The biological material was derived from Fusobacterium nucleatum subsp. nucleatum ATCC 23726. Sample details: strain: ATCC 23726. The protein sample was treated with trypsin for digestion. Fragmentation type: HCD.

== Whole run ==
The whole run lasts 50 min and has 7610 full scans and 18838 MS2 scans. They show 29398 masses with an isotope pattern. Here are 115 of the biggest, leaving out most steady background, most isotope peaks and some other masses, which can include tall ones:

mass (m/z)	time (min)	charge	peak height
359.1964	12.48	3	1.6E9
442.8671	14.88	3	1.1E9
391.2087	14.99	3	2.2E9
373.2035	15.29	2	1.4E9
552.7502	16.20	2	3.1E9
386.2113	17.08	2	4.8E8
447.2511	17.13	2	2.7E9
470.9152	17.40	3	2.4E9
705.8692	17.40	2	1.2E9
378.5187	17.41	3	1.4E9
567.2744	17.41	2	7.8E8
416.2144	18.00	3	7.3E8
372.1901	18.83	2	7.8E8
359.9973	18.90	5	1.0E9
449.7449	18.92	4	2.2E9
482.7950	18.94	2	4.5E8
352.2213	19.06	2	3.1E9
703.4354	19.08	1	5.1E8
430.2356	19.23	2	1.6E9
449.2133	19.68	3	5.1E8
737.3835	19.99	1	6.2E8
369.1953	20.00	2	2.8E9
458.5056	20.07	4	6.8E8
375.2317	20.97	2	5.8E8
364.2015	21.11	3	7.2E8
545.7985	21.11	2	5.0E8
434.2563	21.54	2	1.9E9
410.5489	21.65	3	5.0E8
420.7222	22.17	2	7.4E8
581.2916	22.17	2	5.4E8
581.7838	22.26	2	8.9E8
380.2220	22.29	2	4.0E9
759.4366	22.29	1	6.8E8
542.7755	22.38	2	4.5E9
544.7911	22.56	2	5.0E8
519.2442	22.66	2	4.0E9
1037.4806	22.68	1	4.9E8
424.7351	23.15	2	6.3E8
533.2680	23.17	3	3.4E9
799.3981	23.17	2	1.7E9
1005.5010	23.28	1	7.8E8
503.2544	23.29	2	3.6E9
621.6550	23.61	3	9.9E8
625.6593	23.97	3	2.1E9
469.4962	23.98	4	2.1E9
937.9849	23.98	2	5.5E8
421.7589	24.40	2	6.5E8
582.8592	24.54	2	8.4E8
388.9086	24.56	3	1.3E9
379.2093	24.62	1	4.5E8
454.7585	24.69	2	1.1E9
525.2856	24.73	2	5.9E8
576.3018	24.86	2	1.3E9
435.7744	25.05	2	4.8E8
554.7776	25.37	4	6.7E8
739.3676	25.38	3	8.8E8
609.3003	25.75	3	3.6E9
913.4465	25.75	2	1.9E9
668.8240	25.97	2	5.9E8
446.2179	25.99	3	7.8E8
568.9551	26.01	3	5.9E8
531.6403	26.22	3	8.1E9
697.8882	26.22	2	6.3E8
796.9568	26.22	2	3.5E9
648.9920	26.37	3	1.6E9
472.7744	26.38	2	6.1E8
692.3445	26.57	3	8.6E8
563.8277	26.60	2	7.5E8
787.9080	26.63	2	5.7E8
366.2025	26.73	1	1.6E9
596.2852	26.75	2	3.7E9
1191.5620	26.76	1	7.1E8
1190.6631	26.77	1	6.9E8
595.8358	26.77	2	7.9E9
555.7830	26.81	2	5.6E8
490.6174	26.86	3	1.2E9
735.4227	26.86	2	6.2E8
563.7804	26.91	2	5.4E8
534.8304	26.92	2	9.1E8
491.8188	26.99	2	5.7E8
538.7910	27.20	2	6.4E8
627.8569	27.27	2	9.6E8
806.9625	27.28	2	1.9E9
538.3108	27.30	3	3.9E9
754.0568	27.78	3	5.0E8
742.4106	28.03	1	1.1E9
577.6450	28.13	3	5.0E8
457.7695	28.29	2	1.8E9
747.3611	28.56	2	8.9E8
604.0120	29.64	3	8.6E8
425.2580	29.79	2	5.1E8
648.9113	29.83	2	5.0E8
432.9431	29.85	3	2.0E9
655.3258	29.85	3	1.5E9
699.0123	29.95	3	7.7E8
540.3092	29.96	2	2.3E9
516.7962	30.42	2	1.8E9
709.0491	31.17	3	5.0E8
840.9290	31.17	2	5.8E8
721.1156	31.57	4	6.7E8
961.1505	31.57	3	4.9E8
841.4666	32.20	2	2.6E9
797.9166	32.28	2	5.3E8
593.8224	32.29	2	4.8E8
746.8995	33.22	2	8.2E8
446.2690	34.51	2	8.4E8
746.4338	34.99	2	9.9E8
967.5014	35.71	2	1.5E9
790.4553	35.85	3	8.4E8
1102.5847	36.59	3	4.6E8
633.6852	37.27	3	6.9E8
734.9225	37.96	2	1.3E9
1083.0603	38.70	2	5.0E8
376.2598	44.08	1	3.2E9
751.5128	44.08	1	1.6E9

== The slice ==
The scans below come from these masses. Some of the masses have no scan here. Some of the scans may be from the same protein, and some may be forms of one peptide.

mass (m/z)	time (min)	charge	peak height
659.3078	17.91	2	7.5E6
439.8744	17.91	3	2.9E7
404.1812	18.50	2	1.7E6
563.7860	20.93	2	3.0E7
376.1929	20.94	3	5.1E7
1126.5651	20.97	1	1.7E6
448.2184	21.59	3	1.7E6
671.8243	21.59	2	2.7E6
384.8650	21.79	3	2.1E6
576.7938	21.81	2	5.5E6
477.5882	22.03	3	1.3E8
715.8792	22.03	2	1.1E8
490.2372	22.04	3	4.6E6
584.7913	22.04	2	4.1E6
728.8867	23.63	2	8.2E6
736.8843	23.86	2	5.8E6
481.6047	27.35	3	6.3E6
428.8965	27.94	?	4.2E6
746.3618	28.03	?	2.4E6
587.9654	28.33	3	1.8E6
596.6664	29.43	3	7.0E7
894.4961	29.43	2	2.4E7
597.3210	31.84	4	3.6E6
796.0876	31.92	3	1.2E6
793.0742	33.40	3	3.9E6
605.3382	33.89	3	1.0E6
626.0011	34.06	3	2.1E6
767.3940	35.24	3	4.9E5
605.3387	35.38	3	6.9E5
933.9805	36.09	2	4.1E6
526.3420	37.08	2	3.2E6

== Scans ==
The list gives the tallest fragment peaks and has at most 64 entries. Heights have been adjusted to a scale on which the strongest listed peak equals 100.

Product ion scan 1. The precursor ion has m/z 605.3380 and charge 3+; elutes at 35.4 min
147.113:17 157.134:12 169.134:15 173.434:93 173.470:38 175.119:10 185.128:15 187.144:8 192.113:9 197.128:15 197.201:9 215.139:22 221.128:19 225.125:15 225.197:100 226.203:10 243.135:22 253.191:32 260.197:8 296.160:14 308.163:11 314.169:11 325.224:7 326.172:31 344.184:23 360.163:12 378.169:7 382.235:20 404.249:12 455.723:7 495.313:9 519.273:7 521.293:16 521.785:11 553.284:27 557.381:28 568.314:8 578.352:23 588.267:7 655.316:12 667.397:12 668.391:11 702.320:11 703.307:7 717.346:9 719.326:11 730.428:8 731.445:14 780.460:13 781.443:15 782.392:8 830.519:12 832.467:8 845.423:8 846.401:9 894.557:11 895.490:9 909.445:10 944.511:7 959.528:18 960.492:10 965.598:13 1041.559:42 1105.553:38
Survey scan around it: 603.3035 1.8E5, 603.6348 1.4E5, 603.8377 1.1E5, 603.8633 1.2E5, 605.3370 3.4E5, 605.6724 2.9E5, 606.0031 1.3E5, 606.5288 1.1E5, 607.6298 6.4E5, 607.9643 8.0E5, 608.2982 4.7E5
Identified fragments: y1 = 147.113, y2 = 260.197, y4 = 404.249, y5 = 519.273, y8 = 909.445, y10 = 1105.553, y10 2+ = 553.284, b2 = 253.191, b3 = 382.235, b4 = 495.313, y7-CH4SO = 717.346, y10-CH4SO = 1041.559, b5-H2O = 578.352, a2 = 225.197, int PVK = 325.224, int EIT-H2O = 326.172, int EIT = 344.184
Sequence: [Delta:H(2)C(2)]-IIEITIPVKM[Oxidation]DDGSIK
Assignment confidence: 0.45
Close rivals: [Delta:H(2)C(2)]-IIEITIPVKM[Oxidation]DDGSLK (confidence 0.45)
From: Glutamate dehydrogenase (gluD, D5RE87)

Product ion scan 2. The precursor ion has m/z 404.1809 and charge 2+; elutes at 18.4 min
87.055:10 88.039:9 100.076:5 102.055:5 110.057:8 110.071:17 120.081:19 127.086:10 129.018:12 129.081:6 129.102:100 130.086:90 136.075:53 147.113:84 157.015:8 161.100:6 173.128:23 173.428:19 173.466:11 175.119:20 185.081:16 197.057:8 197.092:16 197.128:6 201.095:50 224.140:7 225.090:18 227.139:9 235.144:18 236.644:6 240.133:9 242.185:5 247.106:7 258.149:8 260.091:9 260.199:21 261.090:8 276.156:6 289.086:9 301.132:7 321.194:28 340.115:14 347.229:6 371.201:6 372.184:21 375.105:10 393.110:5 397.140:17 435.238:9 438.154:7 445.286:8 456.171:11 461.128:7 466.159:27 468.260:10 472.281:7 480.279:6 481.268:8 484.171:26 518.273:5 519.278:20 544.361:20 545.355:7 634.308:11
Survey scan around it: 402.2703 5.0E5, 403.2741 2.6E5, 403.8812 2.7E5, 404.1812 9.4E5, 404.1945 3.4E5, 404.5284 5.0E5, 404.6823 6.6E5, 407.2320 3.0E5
Identified fragments: y1 = 147.113, y2 = 260.199, y3 = 347.229, y5 = 519.278, y6 = 634.308, b2 = 289.086, b4 = 461.128, y1-H2O = 129.102, y1-NH3 = 130.086, y2-H2O = 242.185, b3-CH4SO = 340.115, b5-CH4SO = 484.171, a2 = 261.090, precursor-CH4SO 2+ = 372.184, immonium D = 88.039
Sequence: [Delta:H(2)C(2)]-M[Oxidation]DDGSIK
Assignment confidence: 0.45
Close rivals: [Delta:H(2)C(2)]-M[Oxidation]DDGSLK (confidence 0.45)
From: Glutamate dehydrogenase (gluD, D5RE87)

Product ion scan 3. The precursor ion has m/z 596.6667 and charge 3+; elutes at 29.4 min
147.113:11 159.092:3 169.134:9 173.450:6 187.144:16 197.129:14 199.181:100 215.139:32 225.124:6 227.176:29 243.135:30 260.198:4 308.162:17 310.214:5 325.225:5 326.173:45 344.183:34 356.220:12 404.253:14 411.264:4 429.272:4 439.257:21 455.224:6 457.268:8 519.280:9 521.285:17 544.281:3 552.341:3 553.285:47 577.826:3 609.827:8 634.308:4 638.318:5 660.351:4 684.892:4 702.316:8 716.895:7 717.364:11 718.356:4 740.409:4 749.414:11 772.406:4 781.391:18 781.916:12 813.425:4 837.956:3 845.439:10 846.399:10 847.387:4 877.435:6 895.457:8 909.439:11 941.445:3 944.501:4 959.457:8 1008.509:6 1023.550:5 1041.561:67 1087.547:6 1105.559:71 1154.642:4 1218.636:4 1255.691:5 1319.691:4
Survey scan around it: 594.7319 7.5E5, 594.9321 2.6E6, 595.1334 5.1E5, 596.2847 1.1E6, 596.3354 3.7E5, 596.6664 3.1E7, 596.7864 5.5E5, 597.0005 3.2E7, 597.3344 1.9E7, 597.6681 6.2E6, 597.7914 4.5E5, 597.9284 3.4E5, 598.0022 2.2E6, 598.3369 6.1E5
Identified fragments: y1 = 147.113, y2 = 260.198, y4 = 404.253, y5 = 519.280, y6 = 634.308, y8 = 909.439, y8 2+ = 455.224, y9 = 1008.509, y10 = 1105.559, y10 2+ = 553.285, y11 = 1218.636, y11 2+ = 609.827, y12 = 1319.691, y12 2+ = 660.351, y13 2+ = 716.895, y15 2+ = 837.956, b2 = 227.176, b3 = 356.220, y8-CH4SO = 845.439, y10-CH4SO = 1041.561, y10-H2O = 1087.547, y10-CH4SO 2+ = 521.285, y10-H2O 2+ = 544.281, y11-CH4SO = 1154.642, y11-CH4SO 2+ = 577.826, y12-CH4SO = 1255.691, y13-CH4SO 2+ = 684.892, y14-H2O 2+ = 772.406, b5-H2O = 552.341, a2 = 199.181, int PV-CO = 169.134, int IT-CO = 187.144, int PV = 197.129, int IT = 215.139, int IE-H2O = 225.124, int IE = 243.135, int IPV = 310.214, int PVK = 325.225, int EIT-H2O = 326.173, int EIT = 344.183, int TIPV = 411.264, int IEIT = 457.268, int PVKM[Oxidation]DD = 702.316
Sequence: IIEITIPVKM[Oxidation]DDGSIK
Assignment confidence: 0.50
Close rivals: IIEITIPVKM[Oxidation]DDGSLK (confidence 0.50)
From: Glutamate dehydrogenase (gluD, D5RE87)

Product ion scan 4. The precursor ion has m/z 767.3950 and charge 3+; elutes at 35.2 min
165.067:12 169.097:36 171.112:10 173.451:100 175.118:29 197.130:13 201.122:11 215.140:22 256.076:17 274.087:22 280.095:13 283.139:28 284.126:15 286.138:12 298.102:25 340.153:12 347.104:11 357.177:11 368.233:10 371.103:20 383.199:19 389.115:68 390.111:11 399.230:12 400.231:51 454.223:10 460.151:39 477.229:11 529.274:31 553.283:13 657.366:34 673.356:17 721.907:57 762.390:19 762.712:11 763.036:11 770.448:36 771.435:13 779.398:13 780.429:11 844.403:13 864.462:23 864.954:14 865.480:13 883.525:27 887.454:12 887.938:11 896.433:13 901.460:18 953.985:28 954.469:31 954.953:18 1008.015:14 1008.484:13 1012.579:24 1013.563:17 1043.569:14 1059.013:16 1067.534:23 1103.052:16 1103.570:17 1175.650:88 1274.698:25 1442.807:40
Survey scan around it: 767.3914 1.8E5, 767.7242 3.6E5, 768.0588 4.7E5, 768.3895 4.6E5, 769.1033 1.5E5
Identified fragments: y1 = 175.118, y3 = 400.231, y4 = 529.274, y5 = 657.366, y6 = 770.448, y7 = 883.525, y8 = 1012.579, y9 = 1175.650, y10 = 1274.698, y12 = 1442.807, y12 2+ = 721.907, y15 2+ = 864.462, b2 = 274.087, b3 = 389.115, b4 = 460.151, y3-NH3 = 383.199, b2-H2O = 256.076, b3-H2O = 371.103, int PA = 169.097, int LG = 171.112, int DPA = 284.126, int GLD = 286.138, int C[Carbamidomethyl]DA = 347.104, int DALG = 357.177, int PAVYEL = 673.356
Sequence: [Acetyl]-AC[Carbamidomethyl]DALGLDPAVYELLKEPQR
Assignment confidence: 0.90
Close rivals: none in contention
From: Glutamate dehydrogenase (gluD, D5RE87)

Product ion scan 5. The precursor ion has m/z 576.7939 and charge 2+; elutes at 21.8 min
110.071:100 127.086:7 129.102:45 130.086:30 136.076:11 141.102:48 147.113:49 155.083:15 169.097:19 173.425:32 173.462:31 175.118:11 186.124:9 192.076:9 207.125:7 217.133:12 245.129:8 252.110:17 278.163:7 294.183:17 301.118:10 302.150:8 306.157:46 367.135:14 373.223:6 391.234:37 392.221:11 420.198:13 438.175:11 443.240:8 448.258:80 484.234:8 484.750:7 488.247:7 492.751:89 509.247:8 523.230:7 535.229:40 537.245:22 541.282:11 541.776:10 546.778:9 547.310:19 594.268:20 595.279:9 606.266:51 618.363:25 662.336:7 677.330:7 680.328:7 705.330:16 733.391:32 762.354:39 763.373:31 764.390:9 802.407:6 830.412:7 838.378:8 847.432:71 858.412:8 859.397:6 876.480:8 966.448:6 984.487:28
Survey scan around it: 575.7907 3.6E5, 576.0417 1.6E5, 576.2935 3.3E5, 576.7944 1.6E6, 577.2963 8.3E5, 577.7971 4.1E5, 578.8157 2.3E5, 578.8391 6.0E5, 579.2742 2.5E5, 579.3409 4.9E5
Identified fragments: y1 = 147.113, y2 = 294.183, y3 = 391.234, y4 = 448.258, y6 = 618.363, y7 = 733.391, y8 = 847.432, y9 = 984.487, y9 2+ = 492.751, b2 = 169.097, b3 = 306.157, b4 = 420.198, b5 = 535.229, b6 = 606.266, b7 = 705.330, b8 = 762.354, b9 = 859.397, y1-H2O = 129.102, y1-NH3 = 130.086, y3-H2O = 373.223, y8-NH3 = 830.412, y9-NH3 2+ = 484.234, a2 = 141.102, a3 = 278.163, int GP-CO = 127.086, int GP = 155.083, int PF-CO = 217.133, int PF = 245.129, int HN = 252.110, int GPF = 302.150, int HND = 367.135, int AHND = 438.175, immonium H = 110.071
Sequence: [Delta:H(2)C(2)]-AAHNDAVGPFK
Assignment confidence: 0.90
Close rivals: none in contention
From: Glutamate dehydrogenase (gluD, D5RE87)

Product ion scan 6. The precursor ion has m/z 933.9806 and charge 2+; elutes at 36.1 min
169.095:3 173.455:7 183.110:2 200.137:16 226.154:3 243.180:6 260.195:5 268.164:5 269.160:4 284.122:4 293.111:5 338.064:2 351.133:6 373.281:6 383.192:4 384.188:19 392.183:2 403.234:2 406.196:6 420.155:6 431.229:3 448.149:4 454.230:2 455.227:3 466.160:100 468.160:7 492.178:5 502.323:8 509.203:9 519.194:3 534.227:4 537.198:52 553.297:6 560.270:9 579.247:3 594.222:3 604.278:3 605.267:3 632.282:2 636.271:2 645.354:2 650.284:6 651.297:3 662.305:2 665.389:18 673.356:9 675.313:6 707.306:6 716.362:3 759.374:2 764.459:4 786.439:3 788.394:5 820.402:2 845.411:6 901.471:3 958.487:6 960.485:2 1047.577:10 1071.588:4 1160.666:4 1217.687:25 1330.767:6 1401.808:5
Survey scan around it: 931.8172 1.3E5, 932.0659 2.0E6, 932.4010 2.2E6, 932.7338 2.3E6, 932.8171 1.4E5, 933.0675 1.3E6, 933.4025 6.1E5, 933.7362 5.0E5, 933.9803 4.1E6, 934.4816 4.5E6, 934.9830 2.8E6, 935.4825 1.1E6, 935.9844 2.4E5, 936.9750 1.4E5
Identified fragments: y2 = 260.195, y3 = 373.281, y4 = 502.323, y5 = 665.389, y6 = 764.459, y9 = 1047.577, y10 = 1160.666, y11 = 1217.687, y12 = 1330.767, y13 = 1401.808, b2 = 200.137, b3 = 351.133, b4 = 466.160, b5 = 537.198, b6 = 650.284, b7 = 707.306, b8 = 820.402, b2-NH3 = 183.110, b4-H2O = 448.149, b5-H2O = 519.194, b6-H2O = 632.282, a5 = 509.203, int AC[Trioxidation]D = 338.064, int GLDP = 383.192, int VYE = 392.183, int YEL = 406.196, int PAVY = 431.229, int PAVYE = 560.270, int PAVYEL = 673.356
Sequence: KAC[Trioxidation]DALGLDPAVYELLK
Assignment confidence: 0.35
Close rivals: anything else (confidence 0.65)
From: Glutamate dehydrogenase (gluD, D5RE87), if the peptide is right

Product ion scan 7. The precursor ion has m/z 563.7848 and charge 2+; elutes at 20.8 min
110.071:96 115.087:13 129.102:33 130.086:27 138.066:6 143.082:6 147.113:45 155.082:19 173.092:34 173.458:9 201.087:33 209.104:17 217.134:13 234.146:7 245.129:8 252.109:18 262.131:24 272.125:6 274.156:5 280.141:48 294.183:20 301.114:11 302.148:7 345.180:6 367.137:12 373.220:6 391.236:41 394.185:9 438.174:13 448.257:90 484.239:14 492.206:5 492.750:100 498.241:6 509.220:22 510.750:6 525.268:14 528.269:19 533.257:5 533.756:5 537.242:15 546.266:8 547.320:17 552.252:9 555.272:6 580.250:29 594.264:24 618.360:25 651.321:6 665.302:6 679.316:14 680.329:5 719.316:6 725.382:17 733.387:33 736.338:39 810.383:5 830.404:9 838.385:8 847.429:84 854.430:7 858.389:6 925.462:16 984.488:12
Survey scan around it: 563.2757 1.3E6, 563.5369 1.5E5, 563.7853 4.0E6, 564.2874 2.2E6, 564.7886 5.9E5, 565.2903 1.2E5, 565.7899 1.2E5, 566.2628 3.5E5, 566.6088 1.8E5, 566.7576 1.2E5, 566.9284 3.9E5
Relative to scan 5, the neutral mass is about 26.02 Da lighter. Shared peaks include that scan's y2, y3, y4, y6, y7, y8, y9 and y9 2+. Moved by the same mass: that scan's b2 to 143.082, b3 to 280.141, b4 to 394.185, b6 to 580.250, b7 to 679.316.
Identified fragments: y1 = 147.113, y2 = 294.183, y3 = 391.236, y4 = 448.257, y5 = 547.320, y6 = 618.360, y7 = 733.387, y8 = 847.429, y9 = 984.488, y9 2+ = 492.750, y10 2+ = 528.269, b2 = 143.082, b3 = 280.141, b4 = 394.185, b6 = 580.250, b7 = 679.316, b8 = 736.338, y1-H2O = 129.102, y1-NH3 = 130.086, y8-NH3 = 830.404, y9-NH3 2+ = 484.239, b3-H2O = 262.131, b8-NH3 = 719.316, a2 = 115.087, a6 = 552.252, a7 = 651.321, precursor-NH3 2+ = 555.272, int GP = 155.082, int AH = 209.104, int PF-CO = 217.134, int PF = 245.129, int HN = 252.109, int NDA = 301.114, int GPF = 302.148, int HND = 367.137, int AHND = 438.174, immonium H = 110.071
Sequence: AAHNDAVGPFK
Assignment confidence: 0.99
Close rivals: none in contention
From: Glutamate dehydrogenase (gluD, D5RE87)
Likely co-fragmented peptide: AEAESLYQSK/2 at m/z 563.28, with b2 = 201.087, y2 = 234.146, b3 = 272.125, y4 = 525.268, y6 = 725.382, y7 = 854.430, y8 = 925.462

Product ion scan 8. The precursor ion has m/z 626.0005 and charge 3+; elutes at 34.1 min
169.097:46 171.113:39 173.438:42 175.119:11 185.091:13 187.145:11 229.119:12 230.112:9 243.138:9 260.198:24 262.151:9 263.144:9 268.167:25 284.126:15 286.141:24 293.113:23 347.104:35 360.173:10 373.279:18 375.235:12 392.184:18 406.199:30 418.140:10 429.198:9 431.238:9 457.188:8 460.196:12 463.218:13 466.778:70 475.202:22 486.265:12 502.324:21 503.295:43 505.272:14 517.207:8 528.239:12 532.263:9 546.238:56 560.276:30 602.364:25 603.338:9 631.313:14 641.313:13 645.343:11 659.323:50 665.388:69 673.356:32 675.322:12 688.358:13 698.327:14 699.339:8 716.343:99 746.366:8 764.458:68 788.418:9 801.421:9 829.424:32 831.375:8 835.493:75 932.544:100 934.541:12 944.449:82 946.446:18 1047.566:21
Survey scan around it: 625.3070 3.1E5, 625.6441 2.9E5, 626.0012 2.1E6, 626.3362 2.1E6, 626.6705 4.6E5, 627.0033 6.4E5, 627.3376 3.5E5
Identified fragments: y2 = 260.198, y3 = 373.279, y3 2+ = 187.145, y4 = 502.324, y5 = 665.388, y6 = 764.458, y7 = 835.493, y8 = 932.544, y8 2+ = 466.778, y9 = 1047.566, b3 = 360.173, b4 = 475.202, b5 = 546.238, b6 = 659.323, b7 = 716.343, b8 = 829.424, b9 = 944.449, b4-H2O = 457.188, b6-H2O = 641.313, b7-H2O = 698.327, int PA = 169.097, int LG = 171.113, int LD = 229.119, int PAV = 268.167, int DPA = 284.126, int GLD = 286.141, int YE = 293.113, int AC[Carbamidomethyl]D = 347.104, int VYE = 392.184, int YEL = 406.199, int AC[Carbamidomethyl]DA = 418.140, int AVYE = 463.218, int PAVYE = 560.276, int PAVYEL = 673.356
Sequence: KAC[Carbamidomethyl]DALGLDPAVYELLK
Assignment confidence: 0.99
Close rivals: none in contention
From: Glutamate dehydrogenase (gluD, D5RE87)

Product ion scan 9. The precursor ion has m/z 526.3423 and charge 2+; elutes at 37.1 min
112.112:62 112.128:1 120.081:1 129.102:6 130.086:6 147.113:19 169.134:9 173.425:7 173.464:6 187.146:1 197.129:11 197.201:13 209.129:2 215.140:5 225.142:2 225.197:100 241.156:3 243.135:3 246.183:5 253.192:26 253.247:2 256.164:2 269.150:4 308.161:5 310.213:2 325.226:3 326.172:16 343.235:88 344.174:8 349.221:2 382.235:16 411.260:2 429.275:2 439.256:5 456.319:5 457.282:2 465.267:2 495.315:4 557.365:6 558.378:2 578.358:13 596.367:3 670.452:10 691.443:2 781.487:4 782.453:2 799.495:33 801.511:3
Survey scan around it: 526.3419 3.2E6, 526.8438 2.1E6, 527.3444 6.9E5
Identified fragments: y1 = 147.113, y2 = 246.183, y3 = 343.235, y4 = 456.319, y5 = 557.365, y6 = 670.452, y7 = 799.495, b2 = 253.192, b3 = 382.235, b4 = 495.315, b5 = 596.367, y1-H2O = 129.102, y1-NH3 = 130.086, y3-H2O = 325.226, y7-H2O = 781.487, b5-H2O = 578.358, b6-H2O = 691.443, a1 = 112.112, a2 = 225.197, int PV-CO = 169.134, int IT-CO = 187.146, int PV = 197.129, int IT = 215.140, int IE = 243.135, int IPV = 310.213, int TIPV = 411.260
Sequence: [Delta:H(2)C(2)]-IIEITIPVK
Assignment confidence: 0.85
Close rivals: anything else (confidence 0.15)
From: Glutamate dehydrogenase (gluD, D5RE87)

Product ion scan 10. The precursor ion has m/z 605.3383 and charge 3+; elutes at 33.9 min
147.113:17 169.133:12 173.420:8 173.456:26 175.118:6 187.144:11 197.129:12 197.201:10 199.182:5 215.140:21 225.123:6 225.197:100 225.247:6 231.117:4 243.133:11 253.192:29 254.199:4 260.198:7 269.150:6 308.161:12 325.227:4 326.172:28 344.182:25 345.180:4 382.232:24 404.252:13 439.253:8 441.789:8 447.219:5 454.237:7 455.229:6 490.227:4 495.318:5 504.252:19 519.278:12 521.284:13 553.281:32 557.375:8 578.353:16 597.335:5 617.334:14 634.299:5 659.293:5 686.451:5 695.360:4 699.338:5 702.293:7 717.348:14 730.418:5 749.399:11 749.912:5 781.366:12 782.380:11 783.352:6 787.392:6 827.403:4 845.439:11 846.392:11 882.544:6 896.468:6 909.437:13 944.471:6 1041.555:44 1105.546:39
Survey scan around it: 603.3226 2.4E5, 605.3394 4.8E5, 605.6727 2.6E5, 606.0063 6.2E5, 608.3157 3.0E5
Identified fragments: y1 = 147.113, y2 = 260.198, y4 = 404.252, y5 = 519.278, y6 = 634.299, y8 = 909.437, y8 2+ = 455.229, y10 = 1105.546, y10 2+ = 553.281, b2 = 253.192, b3 = 382.232, b4 = 495.318, y8-CH4SO = 845.439, y10-CH4SO = 1041.555, y10-CH4SO 2+ = 521.284, b5-H2O = 578.353, a2 = 225.197, int EIT-H2O = 326.172, int EIT = 344.182
Sequence: [Delta:H(2)C(2)]-IIEITIPVKM[Oxidation]DDGSIK
Assignment confidence: 0.45
Close rivals: [Delta:H(2)C(2)]-IIEITIPVKM[Oxidation]DDGSLK (confidence 0.45)
From: Glutamate dehydrogenase (gluD, D5RE87)

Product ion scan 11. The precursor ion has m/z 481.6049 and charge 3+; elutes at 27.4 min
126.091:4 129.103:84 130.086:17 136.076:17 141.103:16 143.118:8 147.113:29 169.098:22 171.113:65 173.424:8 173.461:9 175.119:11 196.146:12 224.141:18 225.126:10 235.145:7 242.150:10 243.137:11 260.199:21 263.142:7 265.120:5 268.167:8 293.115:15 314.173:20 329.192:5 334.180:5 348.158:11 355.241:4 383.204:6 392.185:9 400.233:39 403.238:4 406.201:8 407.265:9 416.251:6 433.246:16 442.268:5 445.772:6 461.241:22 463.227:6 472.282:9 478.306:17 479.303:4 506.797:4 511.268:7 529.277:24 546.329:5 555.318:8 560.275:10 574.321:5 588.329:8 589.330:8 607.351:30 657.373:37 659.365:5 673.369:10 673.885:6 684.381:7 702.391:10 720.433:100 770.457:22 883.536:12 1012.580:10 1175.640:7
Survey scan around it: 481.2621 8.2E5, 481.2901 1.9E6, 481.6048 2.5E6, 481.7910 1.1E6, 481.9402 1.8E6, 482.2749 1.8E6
Relative to scan 4, this peptide measures about 857.37 Da lighter. The peaks in common include that scan's y1, y3, y4, y5, y6, y7, y8 and y9.
Identified fragments: y1 = 175.119, y3 = 400.233, y4 = 529.277, y5 = 657.373, y5 2+ = 329.192, y6 = 770.457, y7 = 883.536, y7 2+ = 442.268, y8 = 1012.580, y8 2+ = 506.797, y9 = 1175.640, y9 2+ = 588.329, b2 = 169.098, b3 = 268.167, b5 = 560.275, y3-NH3 = 383.204, y4-H2O = 511.268, a2 = 141.103, int AVY = 334.180, int VYE = 392.185, int YEL = 406.201, immonium Y = 136.076
Sequence: PAVYELLKEPQR
Assignment confidence: 0.99
Close rivals: none in contention
From: Glutamate dehydrogenase (gluD, D5RE87)

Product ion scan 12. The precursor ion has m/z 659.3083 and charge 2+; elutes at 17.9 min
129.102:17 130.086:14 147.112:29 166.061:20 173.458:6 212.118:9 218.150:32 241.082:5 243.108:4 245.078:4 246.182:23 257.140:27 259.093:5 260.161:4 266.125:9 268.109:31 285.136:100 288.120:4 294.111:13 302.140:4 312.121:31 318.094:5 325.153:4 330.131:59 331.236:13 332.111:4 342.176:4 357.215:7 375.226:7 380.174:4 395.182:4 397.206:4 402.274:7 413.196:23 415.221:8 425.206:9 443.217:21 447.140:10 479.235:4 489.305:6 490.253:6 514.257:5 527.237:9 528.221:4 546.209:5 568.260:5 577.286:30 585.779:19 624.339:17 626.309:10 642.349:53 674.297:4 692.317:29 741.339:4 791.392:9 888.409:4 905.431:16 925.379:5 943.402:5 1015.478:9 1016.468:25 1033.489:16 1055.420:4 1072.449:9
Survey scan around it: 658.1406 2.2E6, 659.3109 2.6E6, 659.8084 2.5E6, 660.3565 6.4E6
Identified fragments: y1 = 147.112, y2 = 246.182, y3 = 375.226, y4 = 490.253, y5 = 577.286, y6 = 692.317, y7 = 791.392, y8 = 905.431, y9 = 1033.489, y10 2+ = 585.779, b2 = 285.136, b3 = 413.196, b4 = 527.237, b5 = 626.309, b6 = 741.339, b8 = 943.402, b9 = 1072.449, y1-H2O = 129.102, y1-NH3 = 130.086, y3-H2O = 357.215, y6-H2O = 674.297, y8-NH3 = 888.409, y9-H2O = 1015.478, y9-NH3 = 1016.468, b3-H2O = 395.182, b8-H2O = 925.379, b9-NH3 = 1055.420, b9-NH3 2+ = 528.221, a2 = 257.140, int DE = 245.078, int HQ = 266.125, int N[Deamidated]SD = 318.094, int SDE = 332.111, int N[Deamidated]SDE = 447.140
Sequence: FHQNVN[Deamidated]SDEVK
Assignment confidence: 0.99
Close rivals: none in contention
From: Glutamate dehydrogenase (gluD, D5RE87)

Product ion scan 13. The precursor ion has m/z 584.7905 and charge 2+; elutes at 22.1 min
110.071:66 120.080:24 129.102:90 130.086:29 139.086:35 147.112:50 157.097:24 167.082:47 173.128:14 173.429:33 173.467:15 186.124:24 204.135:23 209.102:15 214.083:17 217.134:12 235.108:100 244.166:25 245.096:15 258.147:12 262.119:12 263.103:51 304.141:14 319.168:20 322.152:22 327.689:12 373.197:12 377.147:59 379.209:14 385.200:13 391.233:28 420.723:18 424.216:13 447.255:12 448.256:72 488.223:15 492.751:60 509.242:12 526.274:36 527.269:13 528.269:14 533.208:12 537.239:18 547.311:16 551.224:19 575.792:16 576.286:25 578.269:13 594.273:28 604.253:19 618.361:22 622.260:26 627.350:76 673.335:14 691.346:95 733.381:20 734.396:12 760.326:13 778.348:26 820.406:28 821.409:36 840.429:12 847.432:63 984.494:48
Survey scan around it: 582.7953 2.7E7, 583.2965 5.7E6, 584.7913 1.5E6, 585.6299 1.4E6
Relative to scan 7, this peptide measures about 42.01 Da heavier. The peaks in common include scan 7's y3, y4, y6, y7, y8, y9, y9 2+ and y10 2+. Moved by the same mass: that scan's b3 to 322.152, b6 to 622.260, b8 to 778.348.
Identified fragments: y1 = 147.112, y3 = 391.233, y4 = 448.256, y6 = 618.361, y7 = 733.381, y8 = 847.432, y8 2+ = 424.216, y9 = 984.494, y9 2+ = 492.751, y10 2+ = 528.269, b3 = 322.152, b5 = 551.224, b6 = 622.260, b8 = 778.348, y1-H2O = 129.102, y1-NH3 = 130.086, b2-H2O = 167.082, b3-H2O = 304.141, b5-H2O = 533.208, b6-H2O = 604.253, b8-H2O = 760.326, a2 = 157.097, precursor-H2O 2+ = 575.792, precursor-NH3 2+ = 576.286, int AH = 209.102, immonium H = 110.071, immonium F = 120.080
Sequence: [Acetyl]-AAHNDAVGPFK
Assignment confidence: 0.85
Close rivals: anything else (confidence 0.15)
From: Glutamate dehydrogenase (gluD, D5RE87)

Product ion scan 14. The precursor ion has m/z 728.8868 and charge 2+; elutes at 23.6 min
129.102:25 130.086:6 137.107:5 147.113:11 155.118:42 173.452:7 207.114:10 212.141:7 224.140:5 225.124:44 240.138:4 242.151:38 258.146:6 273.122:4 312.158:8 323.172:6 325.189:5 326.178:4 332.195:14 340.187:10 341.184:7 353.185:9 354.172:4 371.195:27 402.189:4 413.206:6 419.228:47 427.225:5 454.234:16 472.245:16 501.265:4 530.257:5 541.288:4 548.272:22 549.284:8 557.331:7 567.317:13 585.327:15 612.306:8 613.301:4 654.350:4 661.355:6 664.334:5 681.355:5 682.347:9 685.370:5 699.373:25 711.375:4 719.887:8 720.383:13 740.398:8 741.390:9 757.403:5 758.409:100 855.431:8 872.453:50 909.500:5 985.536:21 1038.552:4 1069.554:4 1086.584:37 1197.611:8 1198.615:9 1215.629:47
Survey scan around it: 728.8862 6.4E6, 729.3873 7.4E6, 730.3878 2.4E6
Identified fragments: y1 = 147.113, y3 = 332.195, y4 = 419.228, y5 = 548.272, y6 = 661.355, y7 = 758.409, y8 = 872.453, y9 = 985.536, y10 = 1086.584, y11 = 1215.629, b2 = 242.151, b3 = 371.195, b4 = 472.245, b5 = 585.327, b6 = 699.373, b9 = 1038.552, y1-H2O = 129.102, y1-NH3 = 130.086, y2-NH3 = 258.146, y5-H2O = 530.257, y7-H2O = 740.398, y8-NH3 = 855.431, y10-NH3 = 1069.554, y11-H2O = 1197.611, b2-H2O = 224.140, b2-NH3 = 225.124, b3-H2O = 353.185, b4-H2O = 454.234, b5-H2O = 567.317, b6-H2O = 681.355, b6-NH3 = 682.347, b6-H2O 2+ = 341.184, a5 = 557.331, precursor-H2O 2+ = 719.887, precursor-NH3 2+ = 720.383, int SGQ = 273.122, int LNP = 325.189, int PLE = 340.187, int PLES = 427.225, int PLESGQ = 612.306, y11-H2O M+1 = 1198.615
Sequence: [Delta:H(2)C(2)]-SKETLNPLESGQK
Assignment confidence: 0.75
Close rivals: anything else (confidence 0.25)
From: Glutamate dehydrogenase (gluD, D5RE87), if the peptide is right

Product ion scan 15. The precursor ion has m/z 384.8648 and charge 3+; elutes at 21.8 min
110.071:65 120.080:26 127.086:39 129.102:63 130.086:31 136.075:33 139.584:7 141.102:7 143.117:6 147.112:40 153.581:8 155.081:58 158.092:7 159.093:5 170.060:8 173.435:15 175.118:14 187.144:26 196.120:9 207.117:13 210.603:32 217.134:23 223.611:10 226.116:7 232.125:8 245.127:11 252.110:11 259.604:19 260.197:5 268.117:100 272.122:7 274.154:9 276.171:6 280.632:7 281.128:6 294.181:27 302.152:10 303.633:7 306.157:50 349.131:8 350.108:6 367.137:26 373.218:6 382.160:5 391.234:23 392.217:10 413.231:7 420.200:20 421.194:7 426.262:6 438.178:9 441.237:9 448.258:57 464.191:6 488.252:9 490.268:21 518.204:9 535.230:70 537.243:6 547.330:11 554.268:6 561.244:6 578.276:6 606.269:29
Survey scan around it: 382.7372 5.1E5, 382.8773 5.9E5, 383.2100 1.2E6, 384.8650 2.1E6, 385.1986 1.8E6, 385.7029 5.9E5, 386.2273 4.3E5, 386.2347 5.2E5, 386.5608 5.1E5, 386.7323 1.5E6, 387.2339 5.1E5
Same neutral mass as scan 5, in a different charge state and at about the same time. Shared peaks include that scan's b3, b4, b5, b6, y1, y2, y3 and y4.
Identified fragments: y1 = 147.112, y2 = 294.181, y3 = 391.234, y3 2+ = 196.120, y4 = 448.258, y5 = 547.330, b3 = 306.157, b3 2+ = 153.581, b4 = 420.200, b4 2+ = 210.603, b5 = 535.230, b5 2+ = 268.117, b6 = 606.269, b6 2+ = 303.633, y1-H2O = 129.102, y1-NH3 = 130.086, y2-H2O = 276.171, b5-NH3 = 518.204, b5-NH3 2+ = 259.604, b9-H2O 2+ = 421.194, a2 = 141.102, int GP-CO = 127.086, int GP = 155.081, int PF-CO = 217.134, int PF = 245.127, int HN = 252.110, int GPF = 302.152, int HND = 367.137, immonium H = 110.071, immonium F = 120.080
Sequence: [Delta:H(2)C(2)]-AAHNDAVGPFK
Assignment confidence: 0.90
Close rivals: none in contention
From: Glutamate dehydrogenase (gluD, D5RE87)

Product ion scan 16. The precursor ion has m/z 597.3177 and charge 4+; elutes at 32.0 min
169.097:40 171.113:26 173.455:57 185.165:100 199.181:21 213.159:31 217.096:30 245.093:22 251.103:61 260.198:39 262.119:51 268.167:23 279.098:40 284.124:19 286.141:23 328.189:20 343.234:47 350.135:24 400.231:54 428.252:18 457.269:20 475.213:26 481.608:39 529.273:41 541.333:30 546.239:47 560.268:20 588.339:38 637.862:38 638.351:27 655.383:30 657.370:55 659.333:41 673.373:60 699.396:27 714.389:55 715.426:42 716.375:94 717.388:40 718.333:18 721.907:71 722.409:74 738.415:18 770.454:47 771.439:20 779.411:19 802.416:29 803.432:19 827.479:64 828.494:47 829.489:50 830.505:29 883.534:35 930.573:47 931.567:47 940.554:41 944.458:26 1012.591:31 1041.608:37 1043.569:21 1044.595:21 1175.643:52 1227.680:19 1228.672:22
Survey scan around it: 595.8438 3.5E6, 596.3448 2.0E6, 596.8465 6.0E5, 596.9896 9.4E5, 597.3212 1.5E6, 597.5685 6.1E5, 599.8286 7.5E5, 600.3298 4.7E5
Against scan 8, this peptide measures about 510.26 Da heavier. Recurring here: scan 8's b5 and b9. Shifted by that mass, divided by the ion's charge: that scan's y2 to 770.454 (y6 here), y3 to 883.534 (y7 here), y4 to 1012.591 (y8 here), y5 to 1175.643 (y9 here), y8 2+ to 721.907 (y12 2+ here).
Identified fragments: y3 = 400.231, y4 = 529.273, y5 = 657.370, y6 = 770.454, y7 = 883.534, y8 = 1012.591, y9 = 1175.643, y10 2+ = 637.862, y11 2+ = 673.373, y12 2+ = 721.907, y12 3+ = 481.608, y13 2+ = 779.411, b5 = 546.239, b9 = 944.458, int PAV = 268.167, int DPA = 284.124, int GLD = 286.141, y12 2+ M+1 = 722.409
Sequence: KAC[Carbamidomethyl]DALGLDPAVYELLKEPQR
Assignment confidence: 0.99
Close rivals: none in contention
From: Glutamate dehydrogenase (gluD, D5RE87)
Likely co-fragmented peptide: ADKILIGGAM[Oxidation]M[Oxidation]FTFLK/3 at m/z 596.65, with y2 = 260.198, b4 = 428.252, b5 = 541.333, y5 = 655.383, y6 = 802.416

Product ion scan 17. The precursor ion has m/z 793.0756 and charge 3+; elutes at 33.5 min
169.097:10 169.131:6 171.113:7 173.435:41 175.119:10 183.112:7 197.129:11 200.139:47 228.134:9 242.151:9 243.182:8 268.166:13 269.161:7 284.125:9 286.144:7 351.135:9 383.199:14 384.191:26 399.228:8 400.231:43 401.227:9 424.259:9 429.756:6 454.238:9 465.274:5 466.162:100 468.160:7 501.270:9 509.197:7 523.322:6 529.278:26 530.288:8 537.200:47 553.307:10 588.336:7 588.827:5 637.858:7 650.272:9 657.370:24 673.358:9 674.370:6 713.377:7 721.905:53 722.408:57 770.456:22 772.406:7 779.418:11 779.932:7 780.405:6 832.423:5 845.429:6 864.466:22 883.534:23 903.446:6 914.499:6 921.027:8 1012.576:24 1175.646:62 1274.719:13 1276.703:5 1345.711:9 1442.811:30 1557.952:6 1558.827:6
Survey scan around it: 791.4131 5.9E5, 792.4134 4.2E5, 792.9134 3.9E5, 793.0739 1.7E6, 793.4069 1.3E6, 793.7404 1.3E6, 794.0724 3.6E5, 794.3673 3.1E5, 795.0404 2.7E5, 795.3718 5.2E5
Relative to scan 16, this peptide measures about 9.04 Da lighter. Shared peaks include that scan's y5, y6, y7, y8, y9, y10 2+, y12 2+ and y13 2+. Shifted by that mass: that scan's b5 to 537.200.
Identified fragments: y1 = 175.119, y3 = 400.231, y4 = 529.278, y5 = 657.370, y6 = 770.456, y7 = 883.534, y8 = 1012.576, y9 = 1175.646, y10 = 1274.719, y10 2+ = 637.858, y12 = 1442.811, y12 2+ = 721.905, y13 2+ = 779.418, y15 2+ = 864.466, y16 2+ = 921.027, b2 = 200.139, b3 = 351.135, b4 = 466.162, b5 = 537.200, b6 = 650.272, y3-NH3 = 383.199, b2-NH3 = 183.112, int PA = 169.097, int LG = 171.113, int ALG = 242.151, int PAV = 268.166, int DPA = 284.125, int LGLD = 399.228, int PAVYEL = 673.358, y12 2+ M+1 = 722.408
Sequence: KAC[Trioxidation]DALGLDPAVYELLKEPQR
Assignment confidence: 0.50
Close rivals: anything else (confidence 0.50)
From: Glutamate dehydrogenase (gluD, D5RE87), if the peptide is right

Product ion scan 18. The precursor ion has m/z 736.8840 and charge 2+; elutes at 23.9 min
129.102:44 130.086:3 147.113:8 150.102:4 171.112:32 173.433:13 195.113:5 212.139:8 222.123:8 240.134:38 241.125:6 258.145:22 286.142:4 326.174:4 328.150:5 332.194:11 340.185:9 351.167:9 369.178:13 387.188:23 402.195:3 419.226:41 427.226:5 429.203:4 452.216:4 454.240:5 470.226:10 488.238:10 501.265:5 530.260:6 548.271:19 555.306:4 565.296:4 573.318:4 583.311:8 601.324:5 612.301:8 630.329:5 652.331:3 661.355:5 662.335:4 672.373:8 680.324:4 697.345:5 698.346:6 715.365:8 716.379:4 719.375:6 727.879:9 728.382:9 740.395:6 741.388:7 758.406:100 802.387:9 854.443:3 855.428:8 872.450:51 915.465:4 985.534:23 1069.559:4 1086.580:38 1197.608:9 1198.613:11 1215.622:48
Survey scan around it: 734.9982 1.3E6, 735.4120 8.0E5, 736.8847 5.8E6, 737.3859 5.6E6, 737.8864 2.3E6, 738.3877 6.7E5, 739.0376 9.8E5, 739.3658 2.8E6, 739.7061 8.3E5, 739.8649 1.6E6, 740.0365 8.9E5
Identified fragments: y1 = 147.113, y3 = 332.194, y4 = 419.226, y5 = 548.271, y6 = 661.355, y7 = 758.406, y8 = 872.450, y9 = 985.534, y10 = 1086.580, y11 = 1215.622, y12 2+ = 672.373, b2 = 258.145, b3 = 387.188, b4 = 488.238, b5 = 601.324, b6 = 715.365, b11 = 1198.613, y1-H2O = 129.102, y1-NH3 = 130.086, y4-NH3 = 402.195, y5-H2O = 530.260, y7-H2O = 740.395, y7-NH3 = 741.388, y8-H2O = 854.443, y8-NH3 = 855.428, y10-NH3 = 1069.559, y11-H2O = 1197.608, b2-H2O = 240.134, b3-H2O = 369.178, b4-H2O = 470.226, b5-H2O = 583.311, b6-H2O = 697.345, b6-NH3 = 698.346, precursor-H2O 2+ = 727.879, int PLE = 340.185, int PLESGQ = 612.301, precursor-H2O 2+ M+1 = 728.382
Sequence: [Acetyl]-SKETLNPLESGQK
Assignment confidence: 0.98
Close rivals: none in contention
From: Glutamate dehydrogenase (gluD, D5RE87)

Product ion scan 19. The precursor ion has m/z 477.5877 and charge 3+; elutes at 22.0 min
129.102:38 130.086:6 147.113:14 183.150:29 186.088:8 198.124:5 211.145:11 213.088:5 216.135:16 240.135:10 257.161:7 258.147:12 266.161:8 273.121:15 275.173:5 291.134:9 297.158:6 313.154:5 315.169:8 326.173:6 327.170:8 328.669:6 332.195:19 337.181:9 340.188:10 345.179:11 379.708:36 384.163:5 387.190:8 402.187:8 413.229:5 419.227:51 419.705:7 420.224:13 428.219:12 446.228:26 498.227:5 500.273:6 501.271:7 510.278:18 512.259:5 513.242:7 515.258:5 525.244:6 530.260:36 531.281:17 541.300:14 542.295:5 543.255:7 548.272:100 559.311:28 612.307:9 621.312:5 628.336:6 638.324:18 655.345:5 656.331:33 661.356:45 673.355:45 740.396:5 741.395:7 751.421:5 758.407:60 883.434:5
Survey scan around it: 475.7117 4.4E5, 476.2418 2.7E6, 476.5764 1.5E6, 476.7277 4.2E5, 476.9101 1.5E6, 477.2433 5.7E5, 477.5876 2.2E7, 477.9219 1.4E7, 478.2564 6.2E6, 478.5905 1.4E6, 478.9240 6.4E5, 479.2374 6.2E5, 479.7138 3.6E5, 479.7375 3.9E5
Against scan 18, this peptide measures about 42.01 Da lighter. The peaks in common include scan 18's y1, y3, y4, y5, y6 and y7. Shifted by that mass: that scan's b2 to 216.135, b3 to 345.179, b4 to 446.228, b5 to 559.311, b6 to 673.355.
Identified fragments: y1 = 147.113, y2 = 275.173, y3 = 332.195, y4 = 419.227, y5 = 548.272, y6 = 661.356, y7 = 758.407, y7 2+ = 379.708, b2 = 216.135, b3 = 345.179, b4 = 446.228, b5 = 559.311, b6 = 673.355, b6 2+ = 337.181, y1-H2O = 129.102, y1-NH3 = 130.086, y2-H2O = 257.161, y2-NH3 = 258.147, y3-NH3 = 315.169, y5-H2O = 530.260, y7-H2O = 740.396, b2-H2O = 198.124, b3-H2O = 327.170, b4-H2O = 428.219, b5-H2O = 541.300, b6-H2O = 655.345, b6-NH3 = 656.331, b6-NH3 2+ = 328.669, int PL-CO = 183.150, int GQ = 186.088, int PL = 211.145, int SGQ = 273.121, int PLE = 340.188, int LESG = 387.190
Sequence: SKETLNPLESGQK
Assignment confidence: 0.99
Close rivals: none in contention
From: Glutamate dehydrogenase (gluD, D5RE87)

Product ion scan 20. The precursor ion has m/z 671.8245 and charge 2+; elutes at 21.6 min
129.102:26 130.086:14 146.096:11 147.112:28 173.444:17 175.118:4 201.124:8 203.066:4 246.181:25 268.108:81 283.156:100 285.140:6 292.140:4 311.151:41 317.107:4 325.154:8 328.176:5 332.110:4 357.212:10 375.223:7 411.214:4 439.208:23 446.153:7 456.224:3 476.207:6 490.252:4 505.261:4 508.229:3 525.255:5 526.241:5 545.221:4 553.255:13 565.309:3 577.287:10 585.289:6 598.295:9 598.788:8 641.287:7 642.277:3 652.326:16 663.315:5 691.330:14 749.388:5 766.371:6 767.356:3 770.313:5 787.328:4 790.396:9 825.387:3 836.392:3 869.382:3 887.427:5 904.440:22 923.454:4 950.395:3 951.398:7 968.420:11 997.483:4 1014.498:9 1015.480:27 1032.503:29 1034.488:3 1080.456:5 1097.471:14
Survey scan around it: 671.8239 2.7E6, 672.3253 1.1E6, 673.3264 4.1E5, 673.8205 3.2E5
Compared with scan 12, this peptide measures about 25.03 Da heavier. Recurring here: that scan's y1, y2, y3, y4 and y5. Shifted by that mass: scan 12's b6 to 766.371, b8 to 968.420, b9 to 1097.471.
Identified fragments: y1 = 147.112, y2 = 246.181, y3 = 375.223, y4 = 490.252, y5 = 577.287, y6 = 691.330, y7 = 790.396, y8 = 904.440, y9 = 1032.503, y10 2+ = 585.289, b2 = 311.151, b3 = 439.208, b4 = 553.255, b5 = 652.326, b6 = 766.371, b8 = 968.420, b9 = 1097.471, y1-H2O = 129.102, y1-NH3 = 130.086, y3-H2O = 357.212, y8-NH3 = 887.427, y9-H2O = 1014.498, y9-NH3 = 1015.480, y9-NH3 2+ = 508.229, b8-H2O = 950.395, b8-NH3 = 951.398, b8-NH3 2+ = 476.207, b9-NH3 = 1080.456, a1 = 146.096, a2 = 283.156, a3 = 411.214, a4 = 525.255, precursor-NH3 2+ = 663.315, int SD = 203.066, int SDE = 332.110, int NSDE = 446.153, int QNVN = 456.224
Sequence: [Delta:H(2)C(2)]-FHQNVNSDEVK
Assignment confidence: 0.85
Close rivals: anything else (confidence 0.15)
From: Glutamate dehydrogenase (gluD, D5RE87)

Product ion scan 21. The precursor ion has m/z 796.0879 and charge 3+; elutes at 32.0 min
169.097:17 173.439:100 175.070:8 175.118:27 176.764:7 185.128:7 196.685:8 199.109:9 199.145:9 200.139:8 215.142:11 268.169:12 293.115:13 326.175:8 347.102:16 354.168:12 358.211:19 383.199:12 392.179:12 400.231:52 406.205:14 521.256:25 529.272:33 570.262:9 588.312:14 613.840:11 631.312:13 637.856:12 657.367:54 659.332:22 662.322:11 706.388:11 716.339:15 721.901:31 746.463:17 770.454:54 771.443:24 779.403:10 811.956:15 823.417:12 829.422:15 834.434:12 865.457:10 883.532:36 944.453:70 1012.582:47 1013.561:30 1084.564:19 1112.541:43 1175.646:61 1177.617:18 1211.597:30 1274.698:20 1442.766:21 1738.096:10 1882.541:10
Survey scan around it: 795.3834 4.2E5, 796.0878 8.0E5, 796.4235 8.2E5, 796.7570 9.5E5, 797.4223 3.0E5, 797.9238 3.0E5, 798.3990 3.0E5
The same neutral mass as scan 16, at another charge and at about the same time. Shared peaks include that scan's y5, y6, y7, y8, y9, y10 2+, y12 2+ and y13 2+.
Identified fragments: y1 = 175.118, y3 = 400.231, y4 = 529.272, y5 = 657.367, y6 = 770.454, y7 = 883.532, y8 = 1012.582, y9 = 1175.646, y10 = 1274.698, y10 2+ = 637.856, y12 2+ = 721.901, y13 2+ = 779.403, b2 = 200.139, b7 = 716.339, b8 = 829.422, b9 = 944.453, b10 2+ = 521.256, b11 = 1112.541, b12 = 1211.597, b16 2+ = 865.457, y3-NH3 = 383.199, b8-H2O 2+ = 406.205, int PA = 169.097, int AL = 185.128, int YE = 293.115, int AC[Carbamidomethyl]D = 347.102, int VYE = 392.179
Sequence: KAC[Carbamidomethyl]DALGLDPAVYELLKEPQR
Assignment confidence: 0.99
Close rivals: none in contention
From: Glutamate dehydrogenase (gluD, D5RE87)

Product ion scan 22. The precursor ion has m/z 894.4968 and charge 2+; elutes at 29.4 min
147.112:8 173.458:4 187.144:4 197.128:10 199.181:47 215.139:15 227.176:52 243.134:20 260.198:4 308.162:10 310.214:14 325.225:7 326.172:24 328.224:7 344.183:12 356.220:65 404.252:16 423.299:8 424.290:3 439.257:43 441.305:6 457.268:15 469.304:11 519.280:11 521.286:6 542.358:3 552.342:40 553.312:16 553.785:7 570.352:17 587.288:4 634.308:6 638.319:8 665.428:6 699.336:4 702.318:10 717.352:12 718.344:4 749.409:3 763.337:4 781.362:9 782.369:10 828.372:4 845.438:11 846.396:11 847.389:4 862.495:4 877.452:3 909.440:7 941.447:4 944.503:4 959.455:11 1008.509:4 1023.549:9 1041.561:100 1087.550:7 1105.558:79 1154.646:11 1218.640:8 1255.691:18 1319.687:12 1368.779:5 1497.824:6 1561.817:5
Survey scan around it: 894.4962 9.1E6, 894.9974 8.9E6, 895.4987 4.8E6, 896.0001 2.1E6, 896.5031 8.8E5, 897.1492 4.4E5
Identified fragments: y1 = 147.112, y2 = 260.198, y4 = 404.252, y5 = 519.280, y6 = 634.308, y8 = 909.440, y9 = 1008.509, y10 = 1105.558, y11 = 1218.640, y12 = 1319.687, y14 = 1561.817, b2 = 227.176, b3 = 356.220, b4 = 469.304, b5 = 570.352, y7-H2O = 763.337, y8-CH4SO = 845.438, y9-CH4SO = 944.503, y10-CH4SO = 1041.561, y10-H2O = 1087.550, y11-CH4SO = 1154.646, y12-CH4SO = 1255.691, y13-CH4SO = 1368.779, y14-CH4SO = 1497.824, b5-H2O = 552.342, b6-H2O = 665.428, a2 = 199.181, a3 = 328.224, a4 = 441.305, a5 = 542.358, precursor-CH4SO 2+ = 862.495, int IT-CO = 187.144, int PV = 197.128, int IT = 215.139, int IE = 243.134, int IPV = 310.214, int PVK = 325.225, int EIT-H2O = 326.172, int EIT = 344.183, int IEIT = 457.268, int PVKM[Oxidation]D = 587.288, int PVKM[Oxidation]DD = 702.318
Sequence: IIEITIPVKM[Oxidation]DDGSIK
Assignment confidence: 0.50
Close rivals: IIEITIPVKM[Oxidation]DDGSLK (confidence 0.50)
From: Glutamate dehydrogenase (gluD, D5RE87)

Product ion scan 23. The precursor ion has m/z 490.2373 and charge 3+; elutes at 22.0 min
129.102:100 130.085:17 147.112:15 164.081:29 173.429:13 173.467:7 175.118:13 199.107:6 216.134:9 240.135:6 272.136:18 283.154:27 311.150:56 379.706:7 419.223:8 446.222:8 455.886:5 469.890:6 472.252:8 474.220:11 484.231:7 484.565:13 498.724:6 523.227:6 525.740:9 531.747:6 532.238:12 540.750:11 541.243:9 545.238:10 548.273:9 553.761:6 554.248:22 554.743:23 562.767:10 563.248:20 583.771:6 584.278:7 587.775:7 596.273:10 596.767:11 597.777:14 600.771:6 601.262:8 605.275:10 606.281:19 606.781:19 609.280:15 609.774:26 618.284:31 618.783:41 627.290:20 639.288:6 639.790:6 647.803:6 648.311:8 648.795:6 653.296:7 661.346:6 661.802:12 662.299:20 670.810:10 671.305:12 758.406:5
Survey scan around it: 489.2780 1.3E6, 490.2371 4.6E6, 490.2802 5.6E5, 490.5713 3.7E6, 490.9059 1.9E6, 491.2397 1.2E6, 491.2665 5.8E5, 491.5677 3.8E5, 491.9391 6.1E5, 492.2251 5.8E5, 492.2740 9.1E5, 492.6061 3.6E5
Identified fragments: no assignments
Sequence: no reliable match

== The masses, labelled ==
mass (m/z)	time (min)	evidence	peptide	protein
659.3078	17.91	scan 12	FHQNVN[Deamidated]SDEVK	gluD
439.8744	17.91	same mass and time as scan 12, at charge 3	FHQNVN[Deamidated]SDEVK	gluD
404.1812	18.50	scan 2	[Delta:H(2)C(2)]-M[Oxidation]DDGSIK (I or L uncertain)	gluD
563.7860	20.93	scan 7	AAHNDAVGPFK	gluD
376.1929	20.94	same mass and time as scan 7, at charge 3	AAHNDAVGPFK	gluD
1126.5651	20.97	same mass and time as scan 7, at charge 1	AAHNDAVGPFK	gluD
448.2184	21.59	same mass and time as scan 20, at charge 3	[Delta:H(2)C(2)]-FHQNVNSDEVK	gluD
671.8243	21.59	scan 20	[Delta:H(2)C(2)]-FHQNVNSDEVK	gluD
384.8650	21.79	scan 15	[Delta:H(2)C(2)]-AAHNDAVGPFK	gluD
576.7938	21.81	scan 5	[Delta:H(2)C(2)]-AAHNDAVGPFK	gluD
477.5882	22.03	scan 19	SKETLNPLESGQK	gluD
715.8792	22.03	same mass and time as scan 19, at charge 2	SKETLNPLESGQK	gluD
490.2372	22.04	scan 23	unknown	-
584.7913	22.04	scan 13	[Acetyl]-AAHNDAVGPFK	gluD
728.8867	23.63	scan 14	[Delta:H(2)C(2)]-SKETLNPLESGQK (uncertain)	gluD, if the peptide is right
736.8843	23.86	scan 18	[Acetyl]-SKETLNPLESGQK	gluD
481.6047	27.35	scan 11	PAVYELLKEPQR	gluD
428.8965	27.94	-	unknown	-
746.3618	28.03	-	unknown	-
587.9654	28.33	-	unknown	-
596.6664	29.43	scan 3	IIEITIPVKM[Oxidation]DDGSIK (I or L uncertain)	gluD
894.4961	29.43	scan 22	IIEITIPVKM[Oxidation]DDGSIK (I or L uncertain)	gluD
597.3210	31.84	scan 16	KAC[Carbamidomethyl]DALGLDPAVYELLKEPQR	gluD
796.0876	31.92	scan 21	KAC[Carbamidomethyl]DALGLDPAVYELLKEPQR	gluD
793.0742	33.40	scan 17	KAC[Trioxidation]DALGLDPAVYELLKEPQR (uncertain)	gluD, if the peptide is right
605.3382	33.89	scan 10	[Delta:H(2)C(2)]-IIEITIPVKM[Oxidation]DDGSIK (I or L uncertain)	gluD
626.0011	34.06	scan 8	KAC[Carbamidomethyl]DALGLDPAVYELLK	gluD
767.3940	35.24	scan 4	[Acetyl]-AC[Carbamidomethyl]DALGLDPAVYELLKEPQR	gluD
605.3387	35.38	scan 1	[Delta:H(2)C(2)]-IIEITIPVKM[Oxidation]DDGSIK (I or L uncertain)	gluD
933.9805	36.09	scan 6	KAC[Trioxidation]DALGLDPAVYELLK (only a guess)	gluD, if the peptide is right
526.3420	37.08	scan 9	[Delta:H(2)C(2)]-IIEITIPVK	gluD

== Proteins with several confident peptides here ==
- Scans 1, 2, 3, 4, 5, 7, 8, 9, 10, 11, 12, 13, 15, 16, 18, 19, 20, 21 and 22: 10 peptides of Glutamate dehydrogenase (gluD, D5RE87). These scans cover residues 2-14, 18-54, 61-71 and 76-86 of its 425 residues. Scans 6, 14 and 17 may belong here too.